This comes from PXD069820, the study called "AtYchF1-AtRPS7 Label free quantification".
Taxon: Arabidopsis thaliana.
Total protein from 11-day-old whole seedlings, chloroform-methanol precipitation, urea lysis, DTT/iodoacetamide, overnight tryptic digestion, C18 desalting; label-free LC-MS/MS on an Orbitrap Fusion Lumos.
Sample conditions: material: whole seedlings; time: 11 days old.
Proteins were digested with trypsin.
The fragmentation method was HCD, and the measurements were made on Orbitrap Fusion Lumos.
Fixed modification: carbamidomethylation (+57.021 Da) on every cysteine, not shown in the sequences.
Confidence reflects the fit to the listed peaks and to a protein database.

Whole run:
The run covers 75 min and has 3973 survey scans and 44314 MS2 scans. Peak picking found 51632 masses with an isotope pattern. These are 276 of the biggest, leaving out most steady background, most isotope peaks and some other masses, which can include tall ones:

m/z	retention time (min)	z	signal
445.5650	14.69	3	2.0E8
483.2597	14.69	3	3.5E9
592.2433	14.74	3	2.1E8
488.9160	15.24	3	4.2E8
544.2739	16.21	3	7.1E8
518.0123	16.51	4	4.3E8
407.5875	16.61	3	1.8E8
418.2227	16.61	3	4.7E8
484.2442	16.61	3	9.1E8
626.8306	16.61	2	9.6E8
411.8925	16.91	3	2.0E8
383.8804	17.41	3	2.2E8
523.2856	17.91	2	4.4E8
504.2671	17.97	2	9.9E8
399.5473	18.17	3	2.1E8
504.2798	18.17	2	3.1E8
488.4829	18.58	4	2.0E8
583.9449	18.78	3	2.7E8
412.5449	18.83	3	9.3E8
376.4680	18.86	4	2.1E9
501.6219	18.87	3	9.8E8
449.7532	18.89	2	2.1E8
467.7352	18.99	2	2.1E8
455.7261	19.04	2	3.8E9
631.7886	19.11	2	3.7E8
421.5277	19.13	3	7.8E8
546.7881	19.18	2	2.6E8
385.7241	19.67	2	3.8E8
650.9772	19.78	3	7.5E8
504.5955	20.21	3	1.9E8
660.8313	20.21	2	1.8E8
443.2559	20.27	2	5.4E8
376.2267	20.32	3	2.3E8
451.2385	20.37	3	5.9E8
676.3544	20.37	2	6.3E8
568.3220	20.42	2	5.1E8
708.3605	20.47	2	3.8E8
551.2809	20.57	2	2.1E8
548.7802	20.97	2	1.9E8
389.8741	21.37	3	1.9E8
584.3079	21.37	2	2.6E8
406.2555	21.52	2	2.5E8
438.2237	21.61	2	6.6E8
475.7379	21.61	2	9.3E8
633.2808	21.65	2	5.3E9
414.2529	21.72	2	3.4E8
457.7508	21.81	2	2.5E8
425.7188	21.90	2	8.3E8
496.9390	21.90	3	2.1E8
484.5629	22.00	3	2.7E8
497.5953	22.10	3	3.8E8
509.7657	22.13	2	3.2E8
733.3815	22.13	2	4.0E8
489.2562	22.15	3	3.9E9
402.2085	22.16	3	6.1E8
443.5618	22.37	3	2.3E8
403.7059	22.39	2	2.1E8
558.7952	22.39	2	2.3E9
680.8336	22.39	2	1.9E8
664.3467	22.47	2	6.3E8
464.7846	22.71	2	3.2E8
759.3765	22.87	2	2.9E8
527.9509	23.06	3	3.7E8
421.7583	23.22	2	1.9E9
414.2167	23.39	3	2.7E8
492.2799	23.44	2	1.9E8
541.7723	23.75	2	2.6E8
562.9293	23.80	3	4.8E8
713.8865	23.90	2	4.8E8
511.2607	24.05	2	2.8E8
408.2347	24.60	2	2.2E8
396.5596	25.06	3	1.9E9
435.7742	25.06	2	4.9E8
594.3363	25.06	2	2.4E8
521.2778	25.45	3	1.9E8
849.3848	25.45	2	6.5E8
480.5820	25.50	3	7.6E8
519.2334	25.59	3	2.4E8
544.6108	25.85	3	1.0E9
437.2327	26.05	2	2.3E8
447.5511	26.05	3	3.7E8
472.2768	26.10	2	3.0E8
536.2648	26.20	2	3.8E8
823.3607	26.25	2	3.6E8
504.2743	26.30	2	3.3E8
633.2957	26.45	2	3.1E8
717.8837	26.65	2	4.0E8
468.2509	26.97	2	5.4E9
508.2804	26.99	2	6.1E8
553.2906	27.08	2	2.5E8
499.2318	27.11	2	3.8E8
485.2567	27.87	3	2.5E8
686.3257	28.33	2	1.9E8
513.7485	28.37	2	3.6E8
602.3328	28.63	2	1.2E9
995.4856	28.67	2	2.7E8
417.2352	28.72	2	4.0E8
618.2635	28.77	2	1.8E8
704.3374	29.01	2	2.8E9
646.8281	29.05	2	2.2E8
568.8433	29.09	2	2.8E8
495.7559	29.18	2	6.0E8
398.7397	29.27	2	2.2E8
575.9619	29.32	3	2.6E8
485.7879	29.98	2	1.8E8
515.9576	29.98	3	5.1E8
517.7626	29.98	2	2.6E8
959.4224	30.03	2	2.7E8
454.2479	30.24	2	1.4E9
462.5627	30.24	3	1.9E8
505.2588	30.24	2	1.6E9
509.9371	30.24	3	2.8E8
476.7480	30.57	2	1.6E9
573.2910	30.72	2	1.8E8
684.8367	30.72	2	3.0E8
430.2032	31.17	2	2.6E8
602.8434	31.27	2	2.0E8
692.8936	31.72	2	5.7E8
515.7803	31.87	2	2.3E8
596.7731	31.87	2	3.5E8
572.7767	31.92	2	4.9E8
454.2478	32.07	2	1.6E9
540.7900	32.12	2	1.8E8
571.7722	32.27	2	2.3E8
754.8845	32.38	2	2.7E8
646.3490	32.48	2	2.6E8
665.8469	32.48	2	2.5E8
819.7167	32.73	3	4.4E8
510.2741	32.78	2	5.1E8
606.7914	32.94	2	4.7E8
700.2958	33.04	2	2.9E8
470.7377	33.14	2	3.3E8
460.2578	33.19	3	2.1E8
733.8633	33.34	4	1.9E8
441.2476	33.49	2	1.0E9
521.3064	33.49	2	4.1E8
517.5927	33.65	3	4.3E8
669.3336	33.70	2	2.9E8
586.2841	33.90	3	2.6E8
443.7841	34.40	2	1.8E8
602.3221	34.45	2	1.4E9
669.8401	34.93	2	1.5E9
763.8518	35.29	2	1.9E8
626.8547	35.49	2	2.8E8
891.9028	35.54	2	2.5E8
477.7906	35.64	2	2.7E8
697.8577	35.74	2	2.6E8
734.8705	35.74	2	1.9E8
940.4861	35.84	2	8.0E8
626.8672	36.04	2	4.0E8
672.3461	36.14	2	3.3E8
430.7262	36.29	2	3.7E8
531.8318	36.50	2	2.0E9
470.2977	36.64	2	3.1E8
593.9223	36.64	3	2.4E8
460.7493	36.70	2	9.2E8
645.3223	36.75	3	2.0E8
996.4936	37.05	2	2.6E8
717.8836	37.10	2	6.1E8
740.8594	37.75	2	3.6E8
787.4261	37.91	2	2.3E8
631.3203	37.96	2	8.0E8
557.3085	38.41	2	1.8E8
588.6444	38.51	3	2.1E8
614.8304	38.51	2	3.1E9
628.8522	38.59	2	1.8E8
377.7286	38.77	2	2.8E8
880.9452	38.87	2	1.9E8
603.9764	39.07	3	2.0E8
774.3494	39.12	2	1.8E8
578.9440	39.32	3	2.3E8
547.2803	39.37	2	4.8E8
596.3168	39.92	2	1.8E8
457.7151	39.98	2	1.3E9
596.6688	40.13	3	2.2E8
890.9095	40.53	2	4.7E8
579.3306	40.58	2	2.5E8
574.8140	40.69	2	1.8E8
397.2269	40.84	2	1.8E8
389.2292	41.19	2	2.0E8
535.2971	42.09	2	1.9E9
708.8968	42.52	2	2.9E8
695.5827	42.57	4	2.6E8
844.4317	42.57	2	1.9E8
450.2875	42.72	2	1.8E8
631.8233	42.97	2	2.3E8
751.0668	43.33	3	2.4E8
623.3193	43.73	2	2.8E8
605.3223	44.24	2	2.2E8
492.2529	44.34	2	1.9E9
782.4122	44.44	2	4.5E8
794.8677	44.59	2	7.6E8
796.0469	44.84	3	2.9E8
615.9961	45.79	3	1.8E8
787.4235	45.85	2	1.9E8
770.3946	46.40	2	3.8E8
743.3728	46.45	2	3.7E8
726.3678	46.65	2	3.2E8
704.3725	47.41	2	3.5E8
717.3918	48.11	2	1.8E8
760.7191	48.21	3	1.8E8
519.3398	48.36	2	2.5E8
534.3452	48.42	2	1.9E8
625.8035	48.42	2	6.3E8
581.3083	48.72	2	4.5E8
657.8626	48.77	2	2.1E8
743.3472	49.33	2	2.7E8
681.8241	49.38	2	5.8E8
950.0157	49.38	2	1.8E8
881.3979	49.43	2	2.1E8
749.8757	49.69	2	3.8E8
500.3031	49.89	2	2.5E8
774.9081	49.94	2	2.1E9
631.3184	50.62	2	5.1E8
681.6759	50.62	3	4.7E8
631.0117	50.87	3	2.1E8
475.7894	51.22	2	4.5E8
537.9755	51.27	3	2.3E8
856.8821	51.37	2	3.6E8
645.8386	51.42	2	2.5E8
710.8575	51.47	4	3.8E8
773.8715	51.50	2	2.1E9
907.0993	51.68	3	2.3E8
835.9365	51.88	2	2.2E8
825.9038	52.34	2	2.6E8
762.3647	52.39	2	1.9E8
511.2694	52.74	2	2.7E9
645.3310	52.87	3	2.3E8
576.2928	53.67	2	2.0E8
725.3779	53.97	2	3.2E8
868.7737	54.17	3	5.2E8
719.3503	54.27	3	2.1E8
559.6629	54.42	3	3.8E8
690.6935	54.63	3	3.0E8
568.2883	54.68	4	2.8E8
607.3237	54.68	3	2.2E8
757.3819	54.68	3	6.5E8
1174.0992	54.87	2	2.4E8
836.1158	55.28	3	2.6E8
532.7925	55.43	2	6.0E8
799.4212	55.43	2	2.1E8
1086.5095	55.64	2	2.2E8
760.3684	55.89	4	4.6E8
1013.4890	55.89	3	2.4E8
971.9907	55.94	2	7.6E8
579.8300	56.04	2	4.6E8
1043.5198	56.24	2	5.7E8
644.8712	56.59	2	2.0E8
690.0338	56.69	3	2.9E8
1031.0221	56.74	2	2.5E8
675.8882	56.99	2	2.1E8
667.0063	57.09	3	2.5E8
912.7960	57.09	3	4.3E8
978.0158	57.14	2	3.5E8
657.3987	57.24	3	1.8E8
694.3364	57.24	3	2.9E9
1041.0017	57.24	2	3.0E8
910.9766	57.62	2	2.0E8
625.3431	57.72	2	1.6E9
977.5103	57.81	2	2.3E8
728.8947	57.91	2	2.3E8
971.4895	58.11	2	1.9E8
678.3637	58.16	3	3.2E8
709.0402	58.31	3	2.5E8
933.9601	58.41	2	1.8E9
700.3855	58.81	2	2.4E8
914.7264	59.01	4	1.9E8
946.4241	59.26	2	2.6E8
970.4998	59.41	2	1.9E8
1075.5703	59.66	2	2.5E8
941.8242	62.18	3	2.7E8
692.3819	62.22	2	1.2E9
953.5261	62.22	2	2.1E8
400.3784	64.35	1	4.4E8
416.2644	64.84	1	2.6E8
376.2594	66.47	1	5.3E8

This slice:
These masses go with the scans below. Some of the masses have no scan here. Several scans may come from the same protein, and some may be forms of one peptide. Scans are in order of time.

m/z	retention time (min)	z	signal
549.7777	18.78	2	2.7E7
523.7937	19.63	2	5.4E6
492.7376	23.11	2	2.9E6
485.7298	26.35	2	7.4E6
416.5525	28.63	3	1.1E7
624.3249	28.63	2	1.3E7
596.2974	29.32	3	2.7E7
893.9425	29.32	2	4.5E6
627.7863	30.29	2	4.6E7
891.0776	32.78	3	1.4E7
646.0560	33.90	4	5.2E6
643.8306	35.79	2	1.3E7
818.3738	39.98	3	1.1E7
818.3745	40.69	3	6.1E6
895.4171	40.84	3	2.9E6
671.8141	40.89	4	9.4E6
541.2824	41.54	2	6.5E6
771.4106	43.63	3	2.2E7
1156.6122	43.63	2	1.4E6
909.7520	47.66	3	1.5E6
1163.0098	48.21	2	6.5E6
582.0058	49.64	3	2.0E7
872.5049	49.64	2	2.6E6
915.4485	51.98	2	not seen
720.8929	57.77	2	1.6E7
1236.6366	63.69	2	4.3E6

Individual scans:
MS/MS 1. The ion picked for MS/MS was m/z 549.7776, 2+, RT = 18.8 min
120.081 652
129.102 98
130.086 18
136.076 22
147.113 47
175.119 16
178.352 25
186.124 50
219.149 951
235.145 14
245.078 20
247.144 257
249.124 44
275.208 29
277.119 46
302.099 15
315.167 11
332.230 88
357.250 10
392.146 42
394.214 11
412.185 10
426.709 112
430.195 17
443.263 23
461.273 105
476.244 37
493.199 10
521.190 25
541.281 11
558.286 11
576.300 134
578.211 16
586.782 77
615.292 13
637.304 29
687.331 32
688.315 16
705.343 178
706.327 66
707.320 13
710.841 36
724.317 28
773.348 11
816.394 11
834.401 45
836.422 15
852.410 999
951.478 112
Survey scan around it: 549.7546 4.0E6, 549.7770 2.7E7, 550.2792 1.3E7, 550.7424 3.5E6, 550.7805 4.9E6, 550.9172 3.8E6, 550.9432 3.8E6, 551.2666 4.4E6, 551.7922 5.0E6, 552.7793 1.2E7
Peptide: FVFEDEGKK, probability 0.99
Protein: Jacalin-related lectin 22 (JAL22, O80950)
Matched peaks: y1 at 147.113; y2 at 275.208; y3 at 332.230; y4 at 461.273; y5 at 576.300; y6 at 705.343; y7 at 852.410; y7++ at 426.709; y8 at 951.478; y8++ at 476.244; b2 at 247.144; b3 at 394.214; y1-H2O at 129.102; y1-NH3 at 130.086; y4-H2O at 443.263; y5-H2O at 558.286; y6-H2O at 687.331; y6-NH3 at 688.315; y7-H2O at 834.401; a2 at 219.149; int GK at 186.124; int ED at 245.078; int FE-CO at 249.124; int FE at 277.119; int DEG at 302.099; int EGK at 315.167; int FED at 392.146; int DEGK at 430.195; int FEDE at 521.190; immonium F at 120.081

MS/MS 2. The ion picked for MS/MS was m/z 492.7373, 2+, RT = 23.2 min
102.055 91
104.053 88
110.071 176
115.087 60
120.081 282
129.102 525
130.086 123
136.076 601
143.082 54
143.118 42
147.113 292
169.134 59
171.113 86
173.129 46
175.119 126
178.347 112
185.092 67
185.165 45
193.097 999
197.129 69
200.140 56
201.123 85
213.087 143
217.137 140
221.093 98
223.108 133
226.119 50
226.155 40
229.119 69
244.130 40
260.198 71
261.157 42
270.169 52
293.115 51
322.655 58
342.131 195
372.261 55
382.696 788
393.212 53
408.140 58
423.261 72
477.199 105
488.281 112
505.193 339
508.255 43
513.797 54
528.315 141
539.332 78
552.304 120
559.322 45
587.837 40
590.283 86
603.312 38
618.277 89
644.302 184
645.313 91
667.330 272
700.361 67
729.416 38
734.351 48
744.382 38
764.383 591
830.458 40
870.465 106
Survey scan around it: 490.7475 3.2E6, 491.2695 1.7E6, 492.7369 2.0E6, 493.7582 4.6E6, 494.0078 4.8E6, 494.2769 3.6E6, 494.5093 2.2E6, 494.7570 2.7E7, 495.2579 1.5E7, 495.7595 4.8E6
Peptide: GYPDEYIK, probability 0.99
Protein: Jacalin-related lectin 22 (JAL22, O80950)
Matched peaks: y1 at 147.113; y2 at 260.198; y3 at 423.261; y4 at 552.304; y5 at 667.330; y6 at 764.383; y6++ at 382.696; b2 at 221.093; y1-H2O at 129.102; y1-NH3 at 130.086; a2 at 193.097; int PD-CO at 185.092; int PD at 213.087; int EY at 293.115; int PDE at 342.131; int DEY at 408.140; int YPDE at 505.193; int PDEYI at 618.277; immonium E at 102.055; immonium Y at 136.076

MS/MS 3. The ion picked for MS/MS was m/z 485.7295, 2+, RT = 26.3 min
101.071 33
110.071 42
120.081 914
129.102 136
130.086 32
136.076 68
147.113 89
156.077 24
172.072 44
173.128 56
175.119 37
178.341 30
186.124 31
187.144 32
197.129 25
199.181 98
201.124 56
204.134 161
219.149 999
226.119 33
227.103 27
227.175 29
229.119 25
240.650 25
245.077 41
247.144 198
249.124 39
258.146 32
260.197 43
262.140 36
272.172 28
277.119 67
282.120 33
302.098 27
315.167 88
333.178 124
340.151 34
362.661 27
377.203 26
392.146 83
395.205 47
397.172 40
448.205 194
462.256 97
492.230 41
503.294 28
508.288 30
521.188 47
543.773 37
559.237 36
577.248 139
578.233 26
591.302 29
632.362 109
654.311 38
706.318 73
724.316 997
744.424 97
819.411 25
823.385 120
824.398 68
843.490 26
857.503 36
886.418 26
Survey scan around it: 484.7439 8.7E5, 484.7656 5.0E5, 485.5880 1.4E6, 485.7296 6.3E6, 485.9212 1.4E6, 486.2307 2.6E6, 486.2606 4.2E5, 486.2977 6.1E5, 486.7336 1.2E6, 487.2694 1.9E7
Against scan 1, this peptide measures about 128.10 Da lighter. Shared peaks include scan 1's b2 and y1. Moved by the same mass: that scan's y3 to 204.134 (y2 here), y4 to 333.178 (y3 here), y5 to 448.205 (y4 here), y6 to 577.248 (y5 here), y7 to 724.316 (y6 here).
Peptide: FVFEDEGK, probability 0.99
Protein: Jacalin-related lectin 22 (JAL22, O80950)
Matched peaks: y1 at 147.113; y2 at 204.134; y3 at 333.178; y4 at 448.205; y5 at 577.248; y6 at 724.316; y6++ at 362.661; y7 at 823.385; b2 at 247.144; y1-H2O at 129.102; y1-NH3 at 130.086; y2-H2O at 186.124; y3-H2O at 315.167; y5-H2O at 559.237; a2 at 219.149; int ED at 245.077; int FE-CO at 249.124; int FE at 277.119; int DEG at 302.098; int FED at 392.146; int FEDE at 521.188; immonium F at 120.081
Probable co-eluting peptide: GSHIIQIDVDTEK [z=3] - b3 at 282.120; y3 at 377.203; b4 at 395.205; y4 at 492.230; b5 at 508.288; y5 at 591.302; y7 at 819.411

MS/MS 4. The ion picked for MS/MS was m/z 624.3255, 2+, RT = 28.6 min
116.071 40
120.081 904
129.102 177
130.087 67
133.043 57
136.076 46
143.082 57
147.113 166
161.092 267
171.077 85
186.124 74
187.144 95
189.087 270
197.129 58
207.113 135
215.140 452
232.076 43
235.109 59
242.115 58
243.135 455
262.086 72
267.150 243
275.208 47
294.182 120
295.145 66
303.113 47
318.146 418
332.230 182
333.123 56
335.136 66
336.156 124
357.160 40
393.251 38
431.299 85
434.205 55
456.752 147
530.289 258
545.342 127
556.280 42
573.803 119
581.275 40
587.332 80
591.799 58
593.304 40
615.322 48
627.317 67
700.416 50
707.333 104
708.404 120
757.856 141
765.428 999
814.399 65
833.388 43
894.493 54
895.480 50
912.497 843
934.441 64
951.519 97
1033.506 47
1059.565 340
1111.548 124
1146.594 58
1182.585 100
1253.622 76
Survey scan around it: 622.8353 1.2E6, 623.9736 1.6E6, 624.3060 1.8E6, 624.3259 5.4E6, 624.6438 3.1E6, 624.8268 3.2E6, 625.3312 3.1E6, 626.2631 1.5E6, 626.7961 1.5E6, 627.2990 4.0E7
Peptide: TSFFGYNVGKK, probability 0.99
Protein: Jacalin-related lectin 22 (JAL22, O80950)
Matched peaks: y1 at 147.113; y2 at 275.208; y3 at 332.230; y4 at 431.299; y5 at 545.342; y6 at 708.404; y7 at 765.428; y8 at 912.497; y8++ at 456.752; y9 at 1059.565; y9++ at 530.289; y10 at 1146.594; y10++ at 573.803; b2 at 189.087; b3 at 336.156; y1-H2O at 129.102; y1-NH3 at 130.087; b2-H2O at 171.077; b3-H2O at 318.146; a2 at 161.092; prec-H2O++ at 615.322; int GK at 186.124; int SF-CO at 207.113; int SF at 235.109; int FF-CO at 267.150; int FF at 295.145; int GYN at 335.136; int GYNV at 434.205; immonium F at 120.081; immonium Y at 136.076

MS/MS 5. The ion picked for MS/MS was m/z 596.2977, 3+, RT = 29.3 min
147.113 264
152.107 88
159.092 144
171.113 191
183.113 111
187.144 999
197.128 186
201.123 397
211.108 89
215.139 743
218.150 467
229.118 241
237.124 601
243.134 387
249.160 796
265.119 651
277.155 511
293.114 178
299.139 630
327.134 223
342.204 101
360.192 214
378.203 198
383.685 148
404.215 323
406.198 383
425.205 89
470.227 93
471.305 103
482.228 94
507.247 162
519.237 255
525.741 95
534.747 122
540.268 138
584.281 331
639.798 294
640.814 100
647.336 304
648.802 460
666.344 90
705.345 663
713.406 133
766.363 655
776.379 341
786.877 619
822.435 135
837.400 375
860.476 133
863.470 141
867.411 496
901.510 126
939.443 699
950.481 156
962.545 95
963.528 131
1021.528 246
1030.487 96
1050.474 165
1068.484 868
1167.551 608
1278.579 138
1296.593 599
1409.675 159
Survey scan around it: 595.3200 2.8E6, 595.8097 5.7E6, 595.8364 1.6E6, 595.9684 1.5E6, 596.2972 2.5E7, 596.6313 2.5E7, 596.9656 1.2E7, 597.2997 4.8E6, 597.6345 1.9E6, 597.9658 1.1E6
Peptide: ITYLEVEYEKDGEAK, probability 0.99
Protein: Jacalin-related lectin 22 (JAL22, O80950)
Matched peaks: y1 at 147.113; y2 at 218.150; y4 at 404.215; y5 at 519.237; y6 at 647.336; y7 at 776.379; y8 at 939.443; y8++ at 470.227; y9 at 1068.484; y9++ at 534.747; y10 at 1167.551; y10++ at 584.281; y11 at 1296.593; y11++ at 648.802; y12 at 1409.675; y12++ at 705.345; y13++ at 786.877; y14++ at 837.400; b2 at 215.139; b3 at 378.203; y2-NH3 at 201.123; y9-H2O at 1050.474; y9-H2O++ at 525.741; y11-H2O at 1278.579; y11-H2O++ at 639.798; b2-H2O at 197.128; b3-H2O at 360.192; a2 at 187.144; int EV-H2O at 211.108; int EV at 229.118; int TY-CO at 237.124; int LE at 243.134; int YL-CO at 249.160; int TY at 265.119; int YL at 277.155; int EY at 293.114; int LEV at 342.204; int YLE at 406.198; int TYLE at 507.247
Probable co-eluting peptide: AVAGAGVLAGYDK [z=2] - b2 at 171.113; y3 at 425.205; y4 at 482.228; y6 at 666.344; y8 at 822.435; y11 at 1021.528

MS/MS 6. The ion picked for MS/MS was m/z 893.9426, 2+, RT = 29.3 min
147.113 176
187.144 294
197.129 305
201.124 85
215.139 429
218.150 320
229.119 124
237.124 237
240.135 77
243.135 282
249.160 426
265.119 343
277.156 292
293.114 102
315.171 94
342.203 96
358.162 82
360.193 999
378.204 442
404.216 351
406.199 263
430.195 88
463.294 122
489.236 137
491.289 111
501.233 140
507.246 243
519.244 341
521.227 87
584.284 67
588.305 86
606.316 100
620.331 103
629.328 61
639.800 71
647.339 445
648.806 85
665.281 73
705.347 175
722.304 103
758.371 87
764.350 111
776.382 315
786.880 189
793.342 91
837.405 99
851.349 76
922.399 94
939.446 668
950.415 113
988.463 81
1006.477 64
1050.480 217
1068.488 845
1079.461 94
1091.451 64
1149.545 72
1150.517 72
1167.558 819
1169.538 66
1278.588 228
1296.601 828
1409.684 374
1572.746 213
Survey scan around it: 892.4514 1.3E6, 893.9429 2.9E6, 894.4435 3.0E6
The same neutral mass as scan 5, in a different charge state and at about the same time. The peaks in common include that scan's y10, y10++, y11, y11++, y12, y12++, y13++ and y14++.
Peptide: ITYLEVEYEKDGEAK, probability 0.99
Protein: Jacalin-related lectin 22 (JAL22, O80950)
Matched peaks: y1 at 147.113; y2 at 218.150; y4 at 404.216; y5 at 519.244; y6 at 647.339; y7 at 776.382; y8 at 939.446; y9 at 1068.488; y10 at 1167.558; y10++ at 584.284; y11 at 1296.601; y11++ at 648.806; y12 at 1409.684; y12++ at 705.347; y13 at 1572.746; y13++ at 786.880; y14++ at 837.405; b2 at 215.139; b3 at 378.204; b4 at 491.289; b5 at 620.331; y2-NH3 at 201.124; y5-H2O at 501.233; y6-H2O at 629.328; y7-H2O at 758.371; y9-H2O at 1050.480; y10-H2O at 1149.545; y11-H2O at 1278.588; y11-H2O++ at 639.800; b2-H2O at 197.129; b3-H2O at 360.193; a2 at 187.144; a4 at 463.294; int EV at 229.119; int TY-CO at 237.124; int LE at 243.135; int YL-CO at 249.160; int TY at 265.119; int YL at 277.156; int EY at 293.114; int LEV at 342.203; int EVE at 358.162; int YLE at 406.199; int EKDG at 430.195; int TYLE at 507.246; int EVEY at 521.227

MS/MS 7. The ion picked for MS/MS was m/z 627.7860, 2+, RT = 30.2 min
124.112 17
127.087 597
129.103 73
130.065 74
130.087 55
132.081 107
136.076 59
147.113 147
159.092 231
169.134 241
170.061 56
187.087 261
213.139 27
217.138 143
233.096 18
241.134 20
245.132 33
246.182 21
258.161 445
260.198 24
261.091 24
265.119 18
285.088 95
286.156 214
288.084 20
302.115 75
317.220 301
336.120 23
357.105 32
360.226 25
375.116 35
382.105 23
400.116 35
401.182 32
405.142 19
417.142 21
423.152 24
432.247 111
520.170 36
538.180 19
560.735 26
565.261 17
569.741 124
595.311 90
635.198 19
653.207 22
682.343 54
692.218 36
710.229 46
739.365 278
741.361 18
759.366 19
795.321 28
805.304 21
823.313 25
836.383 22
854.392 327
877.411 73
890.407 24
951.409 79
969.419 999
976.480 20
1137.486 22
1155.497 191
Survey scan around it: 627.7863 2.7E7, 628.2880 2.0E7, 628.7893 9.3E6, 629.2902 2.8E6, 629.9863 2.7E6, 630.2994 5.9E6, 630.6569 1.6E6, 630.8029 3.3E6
Peptide: VWDDGSYDGIK, probability 0.99
Protein: Jacalin-related lectin 22 (JAL22, O80950)
Matched peaks: y1 at 147.113; y2 at 260.198; y3 at 317.220; y4 at 432.247; y5 at 595.311; y6 at 682.343; y7 at 739.365; y8 at 854.392; y9 at 969.419; y10 at 1155.497; b2 at 286.156; b3 at 401.182; y1-H2O at 129.103; y1-NH3 at 130.087; y8-H2O at 836.383; y9-H2O at 951.409; y10-H2O at 1137.486; y10-NH3++ at 569.741; a2 at 258.161; int DDG at 288.084; int WD at 302.115; int YDG at 336.120; int DDGS at 375.116; int WDD at 417.142; int DGSY at 423.152; immonium Y at 136.076; immonium W at 159.092

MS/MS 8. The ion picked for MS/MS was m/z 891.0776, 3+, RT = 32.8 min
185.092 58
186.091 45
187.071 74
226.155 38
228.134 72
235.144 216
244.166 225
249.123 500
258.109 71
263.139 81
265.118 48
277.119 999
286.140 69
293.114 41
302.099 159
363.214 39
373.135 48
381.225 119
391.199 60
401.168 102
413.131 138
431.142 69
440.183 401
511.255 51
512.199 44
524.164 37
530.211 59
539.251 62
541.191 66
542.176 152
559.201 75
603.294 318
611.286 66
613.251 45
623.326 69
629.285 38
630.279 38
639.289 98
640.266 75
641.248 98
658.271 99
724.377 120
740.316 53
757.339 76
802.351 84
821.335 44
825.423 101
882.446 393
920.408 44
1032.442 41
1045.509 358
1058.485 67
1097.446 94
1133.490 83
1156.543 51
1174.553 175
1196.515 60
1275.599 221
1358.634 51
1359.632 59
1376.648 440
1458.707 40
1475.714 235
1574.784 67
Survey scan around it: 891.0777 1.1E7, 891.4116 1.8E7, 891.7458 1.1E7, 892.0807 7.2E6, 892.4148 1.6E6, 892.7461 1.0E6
Peptide: FEYVQEDGEVVTTEYGTTNQHPK, probability 0.99
Protein: Jacalin-related lectin 22 (JAL22, O80950)
Matched peaks: y2 at 244.166; y3 at 381.225; y5 at 623.326; y6 at 724.377; y7 at 825.423; y8 at 882.446; y9 at 1045.509; y10 at 1174.553; y11 at 1275.599; y12 at 1376.648; y13 at 1475.714; y14 at 1574.784; b2 at 277.119; b3 at 440.183; b4 at 539.251; b9 at 1097.446; b10 at 1196.515; y2-H2O at 226.155; y3-H2O at 363.214; y10-H2O at 1156.543; y12-H2O at 1358.634; y12-NH3 at 1359.632; y19-NH3++ at 1058.485; a2 at 249.123; a4 at 511.255; int GE at 187.071; int VQ at 228.134; int YV-CO at 235.144; int QE at 258.109; int YV at 263.139; int EY-CO at 265.118; int GEV at 286.140; int EY at 293.114; int EDG at 302.099; int QED at 373.135; int YVQ at 391.199; int DGEV at 401.168; int EDGE at 431.142

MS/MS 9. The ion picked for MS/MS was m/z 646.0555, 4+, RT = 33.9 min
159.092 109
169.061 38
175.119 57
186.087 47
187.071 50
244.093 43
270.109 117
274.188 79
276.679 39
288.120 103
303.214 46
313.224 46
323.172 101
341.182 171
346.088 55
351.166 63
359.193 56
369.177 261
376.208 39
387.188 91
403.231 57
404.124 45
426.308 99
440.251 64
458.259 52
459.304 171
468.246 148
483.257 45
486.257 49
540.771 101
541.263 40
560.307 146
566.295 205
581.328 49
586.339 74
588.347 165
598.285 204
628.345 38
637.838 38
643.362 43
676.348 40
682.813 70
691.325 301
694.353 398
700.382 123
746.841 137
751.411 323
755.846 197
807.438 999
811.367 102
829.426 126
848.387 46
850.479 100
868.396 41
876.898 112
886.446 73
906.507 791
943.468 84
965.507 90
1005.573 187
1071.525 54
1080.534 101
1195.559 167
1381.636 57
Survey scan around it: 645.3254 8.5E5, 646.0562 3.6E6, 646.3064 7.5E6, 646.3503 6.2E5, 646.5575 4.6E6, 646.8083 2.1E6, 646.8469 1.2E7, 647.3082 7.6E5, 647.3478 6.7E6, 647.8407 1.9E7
Peptide: KLALCGGEGGQEWDDDVYEGVRK, probability 0.99
Protein: Jacalin-related lectin 22 (JAL22, O80950)
Matched peaks: y2 at 303.214; y4 at 459.304; y5 at 588.347; y6 at 751.411; y6++ at 376.208; y7 at 850.479; y8 at 965.507; y8++ at 483.257; y9 at 1080.534; y9++ at 540.771; y10 at 1195.559; y10++ at 598.285; y11 at 1381.636; y11++ at 691.325; y12++ at 755.846; y14++ at 848.387; y15++ at 876.898; b3 at 313.224; b4 at 426.308; b5 at 586.339; b6 at 643.362; b7 at 700.382; b8 at 829.426; b9 at 886.446; b10 at 943.468; b11 at 1071.525; y11-NH3++ at 682.813; y12-H2O++ at 746.841; y13-NH3++ at 811.367; int GQ at 186.087; int GGE at 244.093; int DDD at 346.088; int CGGE at 404.124; immonium W at 159.092
Probable co-eluting peptide: EGTVVLQYEVR [z=2] - y1 at 175.119; b2 at 187.071; y2 at 274.188; b3 at 288.120; b4 at 387.188; y3 at 403.231; b5 at 486.257; y4 at 566.295; y5 at 694.353; y6 at 807.438; y7 at 906.507; y8 at 1005.573

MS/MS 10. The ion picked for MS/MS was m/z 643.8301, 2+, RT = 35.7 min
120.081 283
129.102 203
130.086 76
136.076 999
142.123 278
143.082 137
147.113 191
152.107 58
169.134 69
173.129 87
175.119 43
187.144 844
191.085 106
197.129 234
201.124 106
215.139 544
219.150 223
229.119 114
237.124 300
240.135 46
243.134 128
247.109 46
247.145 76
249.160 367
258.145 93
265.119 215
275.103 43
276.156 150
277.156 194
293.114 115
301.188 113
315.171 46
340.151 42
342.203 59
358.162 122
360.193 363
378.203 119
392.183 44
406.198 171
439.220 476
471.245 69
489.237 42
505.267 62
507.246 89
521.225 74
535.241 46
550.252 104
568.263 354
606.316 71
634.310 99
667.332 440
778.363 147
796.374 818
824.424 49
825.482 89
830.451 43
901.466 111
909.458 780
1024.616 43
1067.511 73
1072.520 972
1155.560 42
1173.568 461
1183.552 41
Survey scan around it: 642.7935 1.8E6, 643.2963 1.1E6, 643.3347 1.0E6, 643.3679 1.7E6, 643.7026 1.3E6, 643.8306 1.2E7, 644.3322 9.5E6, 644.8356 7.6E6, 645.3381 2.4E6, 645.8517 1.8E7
Against scan 6, this peptide measures about 500.22 Da lighter. Recurring here: that scan's b2, b3 and y1. Shifted by that mass: scan 6's y7 to 276.156 (y2 here), y8 to 439.220 (y3 here), y9 to 568.263 (y4 here), y10 to 667.332 (y5 here), y11 to 796.374 (y6 here).
Peptide: ITYLEVEYEK, probability 0.99
Protein: Jacalin-related lectin 22 (JAL22, O80950)
Matched peaks: y1 at 147.113; y2 at 276.156; y3 at 439.220; y4 at 568.263; y5 at 667.332; y6 at 796.374; y7 at 909.458; y8 at 1072.520; y9 at 1173.568; b2 at 215.139; b3 at 378.203; y1-H2O at 129.102; y1-NH3 at 130.086; y2-H2O at 258.145; y4-H2O at 550.252; y6-H2O at 778.363; y9-H2O at 1155.560; b2-H2O at 197.129; b3-H2O at 360.193; a2 at 187.144; int EV-CO at 201.124; int EV at 229.119; int TY-CO at 237.124; int LE at 243.134; int TY-H2O at 247.109; int YL-CO at 249.160; int TY at 265.119; int EY-H2O at 275.103; int YL at 277.156; int EY at 293.114; int EVE-H2O at 340.151; int LEV at 342.203; int EVE at 358.162; int VEY at 392.183; int YLE at 406.198; int LEVE at 471.245; int YLEV at 505.267; int TYLE at 507.246; int EVEY at 521.225; immonium Y at 136.076

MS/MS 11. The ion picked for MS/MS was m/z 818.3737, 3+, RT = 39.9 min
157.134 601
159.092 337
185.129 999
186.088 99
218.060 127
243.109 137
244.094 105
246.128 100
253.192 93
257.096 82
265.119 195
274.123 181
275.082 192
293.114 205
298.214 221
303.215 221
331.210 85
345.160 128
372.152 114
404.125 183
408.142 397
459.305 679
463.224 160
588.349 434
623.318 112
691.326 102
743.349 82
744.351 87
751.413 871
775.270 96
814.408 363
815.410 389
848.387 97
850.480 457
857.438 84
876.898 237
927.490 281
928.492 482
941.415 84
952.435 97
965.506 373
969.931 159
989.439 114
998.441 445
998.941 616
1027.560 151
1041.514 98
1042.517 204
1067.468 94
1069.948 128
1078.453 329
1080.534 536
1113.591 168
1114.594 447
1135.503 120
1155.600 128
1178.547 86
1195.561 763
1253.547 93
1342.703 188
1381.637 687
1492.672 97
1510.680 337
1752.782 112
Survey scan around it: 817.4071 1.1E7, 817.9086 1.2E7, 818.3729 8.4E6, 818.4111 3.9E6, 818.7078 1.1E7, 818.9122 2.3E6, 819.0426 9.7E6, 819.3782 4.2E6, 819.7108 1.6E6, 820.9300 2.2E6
Compared with scan 9, this peptide measures about 128.09 Da lighter. The peaks in common include scan 9's y7, y8, y9, y10, y11, y11++, y14++ and y15++. Moved by the same mass: that scan's b3 to 185.129 (b2 here), b4 to 298.214 (b3 here).
Peptide: LALCGGEGGQEWDDDVYEGVRK, probability 0.99
Protein: Jacalin-related lectin 22 (JAL22, O80950)
Matched peaks: y2 at 303.215; y4 at 459.305; y5 at 588.349; y6 at 751.413; y7 at 850.480; y8 at 965.506; y9 at 1080.534; y10 at 1195.561; y11 at 1381.637; y11++ at 691.326; y12 at 1510.680; y14++ at 848.387; y15 at 1752.782; y15++ at 876.898; y16++ at 941.415; y17++ at 969.931; y18++ at 998.441; y19++ at 1078.453; b2 at 185.129; b3 at 298.214; y12-H2O at 1492.672; y18-H2O++ at 989.439; y19-NH3++ at 1069.948; a2 at 157.134; int GQ at 186.088; int CG at 218.060; int GGQ at 243.109; int GGE at 244.094; int LC-CO at 246.128; int LC at 274.123; int CGG at 275.082; int ALC at 345.160; int EGGQ at 372.152; int CGGE at 404.125; immonium W at 159.092; y18++ M+1 at 998.941
Probable co-eluting peptide: YEDISVLGQRPVEE [z=2] - b2 at 293.114; b3 at 408.142; y7 at 814.408; y8 at 927.490; y10 at 1113.591

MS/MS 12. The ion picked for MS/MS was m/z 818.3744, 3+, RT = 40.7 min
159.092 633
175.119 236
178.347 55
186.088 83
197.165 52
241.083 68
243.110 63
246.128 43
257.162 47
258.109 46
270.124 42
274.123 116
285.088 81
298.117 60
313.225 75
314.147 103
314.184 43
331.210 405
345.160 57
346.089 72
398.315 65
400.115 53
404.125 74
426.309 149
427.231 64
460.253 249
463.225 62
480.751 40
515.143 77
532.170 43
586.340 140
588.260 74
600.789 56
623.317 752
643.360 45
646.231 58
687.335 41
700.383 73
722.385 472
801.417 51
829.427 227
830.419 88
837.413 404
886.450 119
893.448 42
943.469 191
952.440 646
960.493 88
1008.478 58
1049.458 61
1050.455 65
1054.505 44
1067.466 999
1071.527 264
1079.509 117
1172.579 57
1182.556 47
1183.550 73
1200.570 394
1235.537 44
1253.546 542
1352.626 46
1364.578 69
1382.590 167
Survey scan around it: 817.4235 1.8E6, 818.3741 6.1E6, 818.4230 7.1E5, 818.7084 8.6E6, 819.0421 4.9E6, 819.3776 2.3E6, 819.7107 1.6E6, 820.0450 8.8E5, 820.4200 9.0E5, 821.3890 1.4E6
Compared with scan 9, this peptide measures about 128.09 Da lighter. The peaks in common include that scan's b4, b5, b6, b7, b8, b9, b10 and b11. Shifted by that mass: scan 9's y2 to 175.119 (y1 here), y4 to 331.210 (y3 here), y5 to 460.253 (y4 here), y6 to 623.317 (y5 here), y7 to 722.385 (y6 here).
Peptide: KLALCGGEGGQEWDDDVYEGVR, probability 0.99
Protein: Jacalin-related lectin 22 (JAL22, O80950)
Matched peaks: y1 at 175.119; y3 at 331.210; y4 at 460.253; y5 at 623.317; y6 at 722.385; y7 at 837.413; y8 at 952.440; y9 at 1067.466; y10 at 1253.546; y11 at 1382.590; b3 at 313.225; b4 at 426.309; b5 at 586.340; b6 at 643.360; b7 at 700.383; b8 at 829.427; b9 at 886.450; b10 at 943.469; b11 at 1071.527; b12 at 1200.570; b12++ at 600.789; y2-NH3 at 257.162; y3-NH3 at 314.184; y9-H2O at 1049.458; y10-H2O at 1235.537; y11-H2O at 1364.578; b11-NH3 at 1054.505; b12-H2O at 1182.556; b12-NH3 at 1183.550; a4 at 398.315; a12 at 1172.579; int GQ at 186.088; int GGQ at 243.110; int LC-CO at 246.128; int QE at 258.109; int LC at 274.123; int ALC at 345.160; int DDD at 346.089; int CGGE at 404.125; int WDDD at 532.170; immonium W at 159.092; y9-H2O M+1 at 1050.455

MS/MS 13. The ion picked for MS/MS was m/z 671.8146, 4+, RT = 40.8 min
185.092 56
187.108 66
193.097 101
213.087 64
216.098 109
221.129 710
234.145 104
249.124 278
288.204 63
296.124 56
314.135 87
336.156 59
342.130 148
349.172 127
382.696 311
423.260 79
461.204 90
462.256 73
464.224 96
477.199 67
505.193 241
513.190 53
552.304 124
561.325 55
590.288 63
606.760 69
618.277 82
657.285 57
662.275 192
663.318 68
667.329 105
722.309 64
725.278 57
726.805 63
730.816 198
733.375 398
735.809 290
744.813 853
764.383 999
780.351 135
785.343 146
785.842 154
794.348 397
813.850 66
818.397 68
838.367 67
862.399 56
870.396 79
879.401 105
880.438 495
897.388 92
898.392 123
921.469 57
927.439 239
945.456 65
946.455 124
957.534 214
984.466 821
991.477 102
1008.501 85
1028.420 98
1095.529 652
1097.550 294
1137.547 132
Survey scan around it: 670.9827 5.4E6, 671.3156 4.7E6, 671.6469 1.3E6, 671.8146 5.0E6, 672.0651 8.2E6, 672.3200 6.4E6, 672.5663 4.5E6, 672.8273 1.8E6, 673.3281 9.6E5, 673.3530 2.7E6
Compared with scan 2, the neutral mass is about 1699.77 Da heavier. Recurring here: that scan's y3, y4, y5, y6 and y6++.
Peptide: TCNHGGKGDTPSEFVLGYPDEYIK, probability 0.90
Protein: Jacalin-related lectin 22 (JAL22, O80950)
Matched peaks: y3 at 423.260; y4 at 552.304; y5 at 667.329; y6 at 764.383; y6++ at 382.696; y7 at 927.439; y7++ at 464.224; y8 at 984.466; y9 at 1097.550; b4 at 513.190; b10 at 1028.420; b12++ at 606.760; b14++ at 744.813; b15++ at 794.348; b17++ at 879.401; b13-H2O++ at 662.275; b14-H2O++ at 735.809; b15-H2O++ at 785.343; b15-NH3++ at 785.842; b17-H2O++ at 870.396; int PS at 185.092; int PD at 213.087; int DTP-H2O at 296.124; int DTP at 314.135; int PDE at 342.130; int PSEF at 461.204; int YPDE at 505.193; int PDEYI at 618.277

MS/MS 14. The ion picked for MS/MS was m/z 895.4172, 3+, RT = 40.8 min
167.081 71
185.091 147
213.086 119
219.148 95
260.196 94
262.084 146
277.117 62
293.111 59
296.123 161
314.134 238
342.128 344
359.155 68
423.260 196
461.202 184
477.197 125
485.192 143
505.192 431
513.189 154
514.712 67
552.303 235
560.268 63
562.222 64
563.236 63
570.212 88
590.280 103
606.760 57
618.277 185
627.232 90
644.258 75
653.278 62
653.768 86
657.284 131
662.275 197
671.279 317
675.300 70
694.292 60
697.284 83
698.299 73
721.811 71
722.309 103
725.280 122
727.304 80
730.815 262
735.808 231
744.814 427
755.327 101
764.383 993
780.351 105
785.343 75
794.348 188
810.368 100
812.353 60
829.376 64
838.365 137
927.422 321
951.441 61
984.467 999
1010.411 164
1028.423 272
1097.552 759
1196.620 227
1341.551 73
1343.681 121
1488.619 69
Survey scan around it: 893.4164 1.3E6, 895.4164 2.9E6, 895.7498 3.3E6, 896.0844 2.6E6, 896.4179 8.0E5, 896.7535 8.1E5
The same neutral mass as scan 13, in a different charge state and at about the same time. Shared peaks include that scan's b12++, b14++, b15++, y3, y4, y6, y8 and y9.
Peptide: TCNHGGKGDTPSEFVLGYPDEYIK, probability 0.99
Protein: Jacalin-related lectin 22 (JAL22, O80950)
Matched peaks: y2 at 260.196; y3 at 423.260; y4 at 552.303; y6 at 764.383; y8 at 984.467; y9 at 1097.552; y10 at 1196.620; y11 at 1343.681; b2 at 262.084; b4 at 513.189; b5 at 570.212; b6 at 627.232; b7 at 755.327; b8 at 812.353; b10 at 1028.423; b10++ at 514.712; b11++ at 563.236; b12++ at 606.760; b13 at 1341.551; b13++ at 671.279; b14 at 1488.619; b14++ at 744.814; b15++ at 794.348; b10-H2O at 1010.411; b13-H2O++ at 662.275; b14-H2O++ at 735.808; b15-H2O++ at 785.343; a4 at 485.192; int PS-H2O at 167.081; int PS at 185.091; int PD at 213.086; int EF at 277.117; int EY at 293.111; int DTP-H2O at 296.123; int DTP at 314.134; int PDE at 342.128; int PSEF at 461.202; int YPDE at 505.192; int PSEFV at 560.268; int PDEYI at 618.277

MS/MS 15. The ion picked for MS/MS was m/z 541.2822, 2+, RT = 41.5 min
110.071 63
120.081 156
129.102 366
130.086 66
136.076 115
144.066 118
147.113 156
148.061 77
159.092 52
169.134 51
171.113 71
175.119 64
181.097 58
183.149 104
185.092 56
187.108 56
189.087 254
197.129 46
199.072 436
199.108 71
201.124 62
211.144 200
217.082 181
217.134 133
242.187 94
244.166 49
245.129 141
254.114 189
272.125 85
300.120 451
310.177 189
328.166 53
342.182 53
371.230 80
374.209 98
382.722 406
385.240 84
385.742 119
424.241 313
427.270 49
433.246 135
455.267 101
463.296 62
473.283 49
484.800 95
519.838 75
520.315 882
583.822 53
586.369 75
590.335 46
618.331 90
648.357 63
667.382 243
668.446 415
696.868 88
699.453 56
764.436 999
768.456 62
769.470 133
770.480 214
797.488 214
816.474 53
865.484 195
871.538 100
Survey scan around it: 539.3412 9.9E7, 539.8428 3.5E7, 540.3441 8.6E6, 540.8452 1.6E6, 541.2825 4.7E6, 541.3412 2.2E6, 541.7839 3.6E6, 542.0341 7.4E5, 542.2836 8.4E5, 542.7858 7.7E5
Peptide: DTTPFPLYK, probability 0.99
Protein: Jacalin-related lectin 22 (JAL22, O80950)
Matched peaks: y1 at 147.113; y2 at 310.177; y4 at 520.315; y5 at 667.382; y6 at 764.436; y6++ at 382.722; y7 at 865.484; y7++ at 433.246; b2 at 217.082; y1-H2O at 129.102; y1-NH3 at 130.086; y6-NH3++ at 374.209; y7-H2O++ at 424.241; b2-H2O at 199.072; b3-H2O at 300.120; a2 at 189.087; int TP-CO at 171.113; int TP-H2O at 181.097; int PL-CO at 183.149; int TP at 199.108; int PL at 211.144; int PF-CO at 217.134; int PF at 245.129; int PFP at 342.182; int PFPL at 455.267; int PFPLY at 618.331; immonium F at 120.081; immonium Y at 136.076

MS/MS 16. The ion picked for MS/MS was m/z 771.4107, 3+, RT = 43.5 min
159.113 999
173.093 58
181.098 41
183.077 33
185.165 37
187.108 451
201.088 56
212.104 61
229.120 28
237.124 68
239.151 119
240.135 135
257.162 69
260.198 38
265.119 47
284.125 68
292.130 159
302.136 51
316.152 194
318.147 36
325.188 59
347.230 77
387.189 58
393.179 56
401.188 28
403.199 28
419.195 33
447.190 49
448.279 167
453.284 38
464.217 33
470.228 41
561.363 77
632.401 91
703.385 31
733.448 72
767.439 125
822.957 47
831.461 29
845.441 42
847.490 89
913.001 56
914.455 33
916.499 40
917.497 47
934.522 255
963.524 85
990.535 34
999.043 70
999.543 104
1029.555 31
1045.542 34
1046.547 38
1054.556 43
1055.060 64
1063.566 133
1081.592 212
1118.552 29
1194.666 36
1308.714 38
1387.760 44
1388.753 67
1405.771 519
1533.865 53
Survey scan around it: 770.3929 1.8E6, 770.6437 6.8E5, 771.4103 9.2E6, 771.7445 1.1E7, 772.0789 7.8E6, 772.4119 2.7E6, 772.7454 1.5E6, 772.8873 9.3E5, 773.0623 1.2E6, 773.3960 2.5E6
Peptide: SVEATYQKPNIFSNTAITSLK, probability 0.99
Protein: Jacalin-related lectin 22 (JAL22, O80950)
Matched peaks: y2 at 260.198; y3 at 347.230; y4 at 448.279; y5 at 561.363; y6 at 632.401; y7 at 733.448; y8 at 847.490; y9 at 934.522; y10 at 1081.592; y12 at 1308.714; y13 at 1405.771; y13++ at 703.385; y14 at 1533.865; y14++ at 767.439; y15++ at 831.461; y16++ at 913.001; y17++ at 963.524; y18++ at 999.043; y19++ at 1063.566; b2 at 187.108; b3 at 316.152; b4 at 387.189; b10 at 1118.552; y9-NH3 at 917.497; y13-H2O at 1387.760; y13-NH3 at 1388.753; y15-NH3++ at 822.957; y18-NH3++ at 990.535; y19-H2O++ at 1054.556; y19-NH3++ at 1055.060; b5-H2O at 470.228; a2 at 159.113; int AT at 173.093; int EA-H2O at 183.077; int EA at 201.088; int PN at 212.104; int VE at 229.120; int TY-CO at 237.124; int QK at 257.162; int TY at 265.119; int EAT-H2O at 284.125; int YQ at 292.130; int EAT at 302.136; int PNI at 325.188; int TYQ at 393.179; int KPNI at 453.284; int ATYQ at 464.217; y18++ M+1 at 999.543

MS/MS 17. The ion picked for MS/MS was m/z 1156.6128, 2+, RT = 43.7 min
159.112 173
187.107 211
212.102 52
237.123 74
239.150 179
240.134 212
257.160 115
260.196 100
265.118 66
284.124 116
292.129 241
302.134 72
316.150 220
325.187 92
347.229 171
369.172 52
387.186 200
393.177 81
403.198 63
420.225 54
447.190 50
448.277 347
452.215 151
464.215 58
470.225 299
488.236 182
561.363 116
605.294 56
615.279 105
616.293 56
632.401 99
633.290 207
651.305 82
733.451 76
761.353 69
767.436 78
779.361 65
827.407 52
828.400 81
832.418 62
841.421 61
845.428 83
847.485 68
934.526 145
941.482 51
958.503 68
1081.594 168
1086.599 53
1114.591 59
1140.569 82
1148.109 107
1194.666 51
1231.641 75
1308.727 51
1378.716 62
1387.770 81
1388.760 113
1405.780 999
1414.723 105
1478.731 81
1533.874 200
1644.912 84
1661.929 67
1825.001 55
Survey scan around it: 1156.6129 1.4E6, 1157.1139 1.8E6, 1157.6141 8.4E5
Same neutral mass as scan 16, at another charge and at about the same time. Recurring here: that scan's y7, y8, y9, y10, y12, y13, y14 and y14++.
Peptide: SVEATYQKPNIFSNTAITSLK, probability 0.99
Protein: Jacalin-related lectin 22 (JAL22, O80950)
Matched peaks: y2 at 260.196; y3 at 347.229; y4 at 448.277; y5 at 561.363; y6 at 632.401; y7 at 733.451; y8 at 847.485; y9 at 934.526; y10 at 1081.594; y11 at 1194.666; y12 at 1308.727; y13 at 1405.780; y14 at 1533.874; y14++ at 767.436; y15 at 1661.929; y16 at 1825.001; b2 at 187.107; b3 at 316.150; b4 at 387.186; b5 at 488.236; b6 at 651.305; b7 at 779.361; b11 at 1231.641; b12 at 1378.716; y13-H2O at 1387.770; y13-NH3 at 1388.760; y15-NH3 at 1644.912; b4-H2O at 369.172; b5-H2O at 470.225; b6-H2O at 633.290; b7-H2O at 761.353; b15-NH3++ at 832.418; a2 at 159.112; prec-NH3++ at 1148.109; int PN at 212.102; int TY-CO at 237.123; int QK at 257.160; int TY at 265.118; int EAT-H2O at 284.124; int YQ at 292.129; int EAT at 302.134; int PNI at 325.187; int TYQ at 393.177; int YQK at 420.225; int ATYQ at 464.215

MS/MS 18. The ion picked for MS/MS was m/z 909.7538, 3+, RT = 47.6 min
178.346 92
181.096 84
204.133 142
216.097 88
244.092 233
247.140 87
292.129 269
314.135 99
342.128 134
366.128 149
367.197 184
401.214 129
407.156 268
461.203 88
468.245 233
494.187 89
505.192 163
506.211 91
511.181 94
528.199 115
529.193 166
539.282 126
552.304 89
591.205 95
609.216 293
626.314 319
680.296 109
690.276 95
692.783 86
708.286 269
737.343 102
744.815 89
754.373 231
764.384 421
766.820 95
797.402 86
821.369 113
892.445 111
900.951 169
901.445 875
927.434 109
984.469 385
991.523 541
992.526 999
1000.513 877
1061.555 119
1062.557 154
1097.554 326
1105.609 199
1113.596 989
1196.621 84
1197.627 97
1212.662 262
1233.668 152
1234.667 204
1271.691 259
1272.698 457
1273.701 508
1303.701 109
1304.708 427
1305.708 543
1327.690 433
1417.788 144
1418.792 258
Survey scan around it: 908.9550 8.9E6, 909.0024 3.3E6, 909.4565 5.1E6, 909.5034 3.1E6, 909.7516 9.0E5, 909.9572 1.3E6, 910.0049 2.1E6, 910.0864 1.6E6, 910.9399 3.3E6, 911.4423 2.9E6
Peptide: TCNHGGK(carb)GDTPSEFVLGYPDEYIK, probability 0.20 / (carb)-TCNHGGKGDTPSEFVLGYPDEYIK, probability 0.10
Positional isomers that this scan does not fully resolve.
Protein: Jacalin-related lectin 22 (JAL22, O80950), if the peptide is right
Matched peaks for the leading candidate: y4 at 552.304; y6 at 764.384; y8 at 984.469; y9 at 1097.554; y10 at 1196.621; b13++ at 692.783; b6-H2O at 609.216; y10 M+1 at 1197.627

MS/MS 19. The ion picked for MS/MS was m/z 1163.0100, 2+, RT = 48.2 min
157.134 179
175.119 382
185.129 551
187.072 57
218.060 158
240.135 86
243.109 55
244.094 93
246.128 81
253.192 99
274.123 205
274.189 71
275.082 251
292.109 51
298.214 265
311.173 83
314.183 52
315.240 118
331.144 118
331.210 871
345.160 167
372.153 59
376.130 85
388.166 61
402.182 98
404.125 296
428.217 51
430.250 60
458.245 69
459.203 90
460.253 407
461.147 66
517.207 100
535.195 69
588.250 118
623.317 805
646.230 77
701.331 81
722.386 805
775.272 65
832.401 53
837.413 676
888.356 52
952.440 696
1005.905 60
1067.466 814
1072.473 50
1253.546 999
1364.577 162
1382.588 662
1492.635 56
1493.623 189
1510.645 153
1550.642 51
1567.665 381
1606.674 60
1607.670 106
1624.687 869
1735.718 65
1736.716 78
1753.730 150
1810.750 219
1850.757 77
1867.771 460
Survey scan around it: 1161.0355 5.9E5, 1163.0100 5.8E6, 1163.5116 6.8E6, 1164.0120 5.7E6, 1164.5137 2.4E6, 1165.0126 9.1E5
Relative to scan 11, the neutral mass is about 128.09 Da lighter. Shared peaks include scan 11's b2 and b3. Shifted by that mass: that scan's y2 to 175.119 (y1 here), y4 to 331.210 (y3 here), y5 to 460.253 (y4 here), y6 to 623.317 (y5 here), y7 to 722.386 (y6 here).
Peptide: LALCGGEGGQEWDDDVYEGVR, probability 0.99
Protein: Jacalin-related lectin 22 (JAL22, O80950)
Matched peaks: y1 at 175.119; y2 at 274.189; y3 at 331.210; y4 at 460.253; y5 at 623.317; y6 at 722.386; y7 at 837.413; y8 at 952.440; y9 at 1067.466; y10 at 1253.546; y11 at 1382.588; y12 at 1510.645; y13 at 1567.665; y14 at 1624.687; y15 at 1753.730; y16 at 1810.750; y17 at 1867.771; b2 at 185.129; b3 at 298.214; b4 at 458.245; b7 at 701.331; b11 at 1072.473; y3-NH3 at 314.183; y11-H2O at 1364.577; y12-H2O at 1492.635; y12-NH3 at 1493.623; y13-NH3 at 1550.642; y14-H2O at 1606.674; y14-NH3 at 1607.670; y15-H2O at 1735.718; y15-NH3 at 1736.716; y17-NH3 at 1850.757; y18-NH3++ at 1005.905; a2 at 157.134; a4 at 430.250; int GE at 187.072; int CG at 218.060; int GGQ at 243.109; int GGE at 244.094; int LC-CO at 246.128; int LC at 274.123; int CGG at 275.082; int LCG at 331.144; int ALC at 345.160; int EGGQ at 372.153; int LCGG at 388.166; int ALCG at 402.182; int CGGE at 404.125

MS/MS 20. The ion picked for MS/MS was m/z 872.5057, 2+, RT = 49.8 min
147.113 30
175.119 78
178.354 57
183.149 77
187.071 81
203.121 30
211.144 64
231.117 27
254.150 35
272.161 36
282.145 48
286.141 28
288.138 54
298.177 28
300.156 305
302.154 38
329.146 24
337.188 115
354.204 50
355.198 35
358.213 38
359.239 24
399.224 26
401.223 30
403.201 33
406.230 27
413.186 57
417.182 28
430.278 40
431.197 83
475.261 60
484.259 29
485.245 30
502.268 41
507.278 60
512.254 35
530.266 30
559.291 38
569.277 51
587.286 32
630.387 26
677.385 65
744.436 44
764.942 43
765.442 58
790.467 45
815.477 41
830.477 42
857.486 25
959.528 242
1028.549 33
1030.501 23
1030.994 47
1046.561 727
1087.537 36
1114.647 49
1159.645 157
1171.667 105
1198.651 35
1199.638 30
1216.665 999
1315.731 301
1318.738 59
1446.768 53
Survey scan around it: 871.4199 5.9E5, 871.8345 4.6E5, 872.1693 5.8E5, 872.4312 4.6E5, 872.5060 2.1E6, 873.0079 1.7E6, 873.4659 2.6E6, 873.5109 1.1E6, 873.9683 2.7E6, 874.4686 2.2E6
Peptide: KSPLFGPNLLGITTGTK, probability 0.90
Protein: Jacalin-related lectin 22 (JAL22, O80950) (or a close relative)
Matched peaks: y1 at 147.113; y4 at 406.230; y5 at 507.278; y7 at 677.385; y8 at 790.467; y11 at 1114.647; y12 at 1171.667; y13 at 1318.738; y15++ at 764.942; y15++ M+1 at 765.442
Probable co-eluting peptide: EGLMVGISSGANTVAAIR [z=2] - y1 at 175.119; b2 at 187.071; b3 at 300.156; y3 at 359.239; y4 at 430.278; b4 at 431.197; b5 at 530.266; b6 at 587.286; y7 at 744.436; y8 at 815.477; y10 at 959.528; y11 at 1046.561; y12 at 1159.645; y13 at 1216.665; y14 at 1315.731; y15 at 1446.768

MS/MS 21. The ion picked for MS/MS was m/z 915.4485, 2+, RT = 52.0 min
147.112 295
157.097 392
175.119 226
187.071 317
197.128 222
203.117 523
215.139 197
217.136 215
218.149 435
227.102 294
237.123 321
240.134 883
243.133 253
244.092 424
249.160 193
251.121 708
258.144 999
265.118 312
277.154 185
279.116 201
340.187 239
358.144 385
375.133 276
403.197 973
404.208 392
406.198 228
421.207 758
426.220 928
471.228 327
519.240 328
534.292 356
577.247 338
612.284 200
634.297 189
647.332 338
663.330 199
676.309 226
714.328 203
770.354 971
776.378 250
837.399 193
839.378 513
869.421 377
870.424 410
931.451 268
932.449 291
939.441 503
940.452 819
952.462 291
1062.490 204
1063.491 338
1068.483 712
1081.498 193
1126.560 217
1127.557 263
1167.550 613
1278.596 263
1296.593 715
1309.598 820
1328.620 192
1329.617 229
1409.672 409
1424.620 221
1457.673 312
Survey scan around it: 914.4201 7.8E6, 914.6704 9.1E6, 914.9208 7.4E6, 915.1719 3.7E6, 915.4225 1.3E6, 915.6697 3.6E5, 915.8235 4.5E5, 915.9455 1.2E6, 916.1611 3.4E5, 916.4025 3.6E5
Against scan 5, this peptide measures about 43.01 Da heavier. Recurring here: scan 5's y6, y7, y8, y9, y10, y11, y12 and y14++. Moved by the same mass: that scan's b2 to 258.144, b3 to 421.207.
Peptide: (carb)-ITYLEVEYEKDGEAK, probability 0.90
Protein: Jacalin-related lectin 22 (JAL22, O80950)
Matched peaks: y1 at 147.112; y2 at 218.149; y5 at 519.240; y6 at 647.332; y7 at 776.378; y8 at 939.441; y9 at 1068.483; y10 at 1167.550; y11 at 1296.593; y12 at 1409.672; y14++ at 837.399; b1 at 157.097; b2 at 258.144; b3 at 421.207; b4 at 534.292; b5 at 663.330; b2-H2O at 240.134; b3-H2O at 403.197; int YLE at 406.198

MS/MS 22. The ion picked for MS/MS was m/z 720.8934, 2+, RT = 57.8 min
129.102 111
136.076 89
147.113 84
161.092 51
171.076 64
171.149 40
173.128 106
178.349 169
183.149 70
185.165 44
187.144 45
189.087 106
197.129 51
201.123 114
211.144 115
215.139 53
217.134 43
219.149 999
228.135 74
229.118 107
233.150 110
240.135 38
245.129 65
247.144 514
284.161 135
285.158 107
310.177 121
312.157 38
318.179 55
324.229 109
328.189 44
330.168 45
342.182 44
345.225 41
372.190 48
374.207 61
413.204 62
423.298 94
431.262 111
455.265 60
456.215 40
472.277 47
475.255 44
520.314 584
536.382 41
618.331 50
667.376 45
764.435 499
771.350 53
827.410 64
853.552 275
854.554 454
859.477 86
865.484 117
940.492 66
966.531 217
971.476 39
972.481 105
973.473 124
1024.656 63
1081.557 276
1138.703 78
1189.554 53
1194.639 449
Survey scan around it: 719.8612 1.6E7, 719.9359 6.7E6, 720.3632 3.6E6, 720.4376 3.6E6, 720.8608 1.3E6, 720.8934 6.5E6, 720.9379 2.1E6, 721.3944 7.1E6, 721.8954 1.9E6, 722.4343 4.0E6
Against scan 15, the neutral mass is about 359.22 Da heavier. Shared peaks include that scan's y1, y2, y4, y5, y6 and y7.
Peptide: FVLDTTPFPLYK, probability 0.99
Protein: Jacalin-related lectin 22 (JAL22, O80950)
Matched peaks: y1 at 147.113; y2 at 310.177; y4 at 520.314; y5 at 667.376; y6 at 764.435; y7 at 865.484; y8 at 966.531; y9 at 1081.557; y10 at 1194.639; b2 at 247.144; b4 at 475.255; y1-H2O at 129.102; y6-NH3++ at 374.207; a2 at 219.149; int PL-CO at 183.149; int LD-CO at 201.123; int PL at 211.144; int PF-CO at 217.134; int LD at 229.118; int PF at 245.129; int LDT-H2O at 312.157; int VLD at 328.189; int LDT at 330.168; int PFP at 342.182; int PFPL at 455.265; int PFPLY at 618.331; immonium Y at 136.076

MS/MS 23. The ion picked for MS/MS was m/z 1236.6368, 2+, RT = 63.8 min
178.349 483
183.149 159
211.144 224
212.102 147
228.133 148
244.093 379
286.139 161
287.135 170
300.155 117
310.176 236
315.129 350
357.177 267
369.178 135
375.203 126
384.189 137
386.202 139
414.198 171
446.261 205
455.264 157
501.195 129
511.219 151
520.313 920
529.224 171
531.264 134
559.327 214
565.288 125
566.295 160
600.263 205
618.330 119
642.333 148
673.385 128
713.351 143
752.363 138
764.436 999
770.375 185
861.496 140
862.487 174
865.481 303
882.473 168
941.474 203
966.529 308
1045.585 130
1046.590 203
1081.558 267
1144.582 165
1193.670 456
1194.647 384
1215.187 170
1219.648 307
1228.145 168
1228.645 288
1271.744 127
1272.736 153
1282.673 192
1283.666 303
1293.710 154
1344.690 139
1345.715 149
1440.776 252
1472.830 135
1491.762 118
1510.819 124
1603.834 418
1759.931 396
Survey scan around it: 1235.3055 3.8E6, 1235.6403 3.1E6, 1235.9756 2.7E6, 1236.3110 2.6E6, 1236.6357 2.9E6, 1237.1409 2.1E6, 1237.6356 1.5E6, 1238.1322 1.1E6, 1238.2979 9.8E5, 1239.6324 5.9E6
Compared with scan 22, this peptide measures about 1031.49 Da heavier. Shared peaks include scan 22's y2, y4, y6, y7, y8, y9 and y10.
Peptide: AGDAVDALGVYFVLDTTPFPLYK, probability 0.99
Protein: Jacalin-related lectin 22 (JAL22, O80950)
Matched peaks: y2 at 310.176; y4 at 520.313; y6 at 764.436; y7 at 865.481; y8 at 966.529; y9 at 1081.558; y10 at 1194.647; y11 at 1293.710; y12 at 1440.776; y13 at 1603.834; y15 at 1759.931; b3 at 244.093; b4 at 315.129; b5 at 414.198; b6 at 529.224; b7 at 600.263; b8 at 713.351; b9 at 770.375; b6-H2O at 511.219; b9-H2O at 752.363; a4 at 287.135; a5 at 386.202; int PL-CO at 183.149; int PL at 211.144; int DAV at 286.139; int DAL at 300.155; int AVDA at 357.177; int PFPL at 455.264; int PFPLY at 618.330

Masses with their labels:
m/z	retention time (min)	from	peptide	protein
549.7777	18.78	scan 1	FVFEDEGKK	JAL22
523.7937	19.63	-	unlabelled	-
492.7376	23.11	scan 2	GYPDEYIK	JAL22
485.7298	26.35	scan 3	FVFEDEGK	JAL22
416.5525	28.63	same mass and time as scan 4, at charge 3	TSFFGYNVGKK	JAL22
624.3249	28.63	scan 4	TSFFGYNVGKK	JAL22
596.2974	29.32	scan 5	ITYLEVEYEKDGEAK	JAL22
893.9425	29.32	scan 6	ITYLEVEYEKDGEAK	JAL22
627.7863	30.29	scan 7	VWDDGSYDGIK	JAL22
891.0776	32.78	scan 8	FEYVQEDGEVVTTEYGTTNQHPK	JAL22
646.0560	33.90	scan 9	KLALCGGEGGQEWDDDVYEGVRK	JAL22
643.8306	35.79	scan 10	ITYLEVEYEK	JAL22
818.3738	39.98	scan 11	LALCGGEGGQEWDDDVYEGVRK	JAL22
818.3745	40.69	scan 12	KLALCGGEGGQEWDDDVYEGVR	JAL22
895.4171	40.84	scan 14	TCNHGGKGDTPSEFVLGYPDEYIK	JAL22
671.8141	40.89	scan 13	TCNHGGKGDTPSEFVLGYPDEYIK	JAL22
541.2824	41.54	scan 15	DTTPFPLYK	JAL22
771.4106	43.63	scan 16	SVEATYQKPNIFSNTAITSLK	JAL22
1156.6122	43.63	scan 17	SVEATYQKPNIFSNTAITSLK	JAL22
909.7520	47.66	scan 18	TCNHGGK(carb)GDTPSEFVLGYPDEYIK (only a guess)	JAL22, if the peptide is right
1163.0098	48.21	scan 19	LALCGGEGGQEWDDDVYEGVR	JAL22
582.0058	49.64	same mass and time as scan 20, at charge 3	KSPLFGPNLLGITTGTK	JAL22 (or a close relative)
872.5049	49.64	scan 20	KSPLFGPNLLGITTGTK	JAL22 (or a close relative)
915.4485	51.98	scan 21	(carb)-ITYLEVEYEKDGEAK	JAL22
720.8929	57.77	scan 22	FVLDTTPFPLYK	JAL22
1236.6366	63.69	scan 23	AGDAVDALGVYFVLDTTPFPLYK	JAL22

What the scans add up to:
- Scans 1, 2, 3, 4, 5, 6, 7, 8, 9, 10, 11, 12, 13, 14, 15, 16, 17, 19, 20, 21, 22 and 23: 18 peptides of Jacalin-related lectin 22 (JAL22, O80950). These scans cover residues 7-29, 44-66, 107-132, 140-162, 173-183, 194-253 and 261-271 of its 458 residues. 1 of the peptides could also come from a close relative. Scan 18 may belong here too.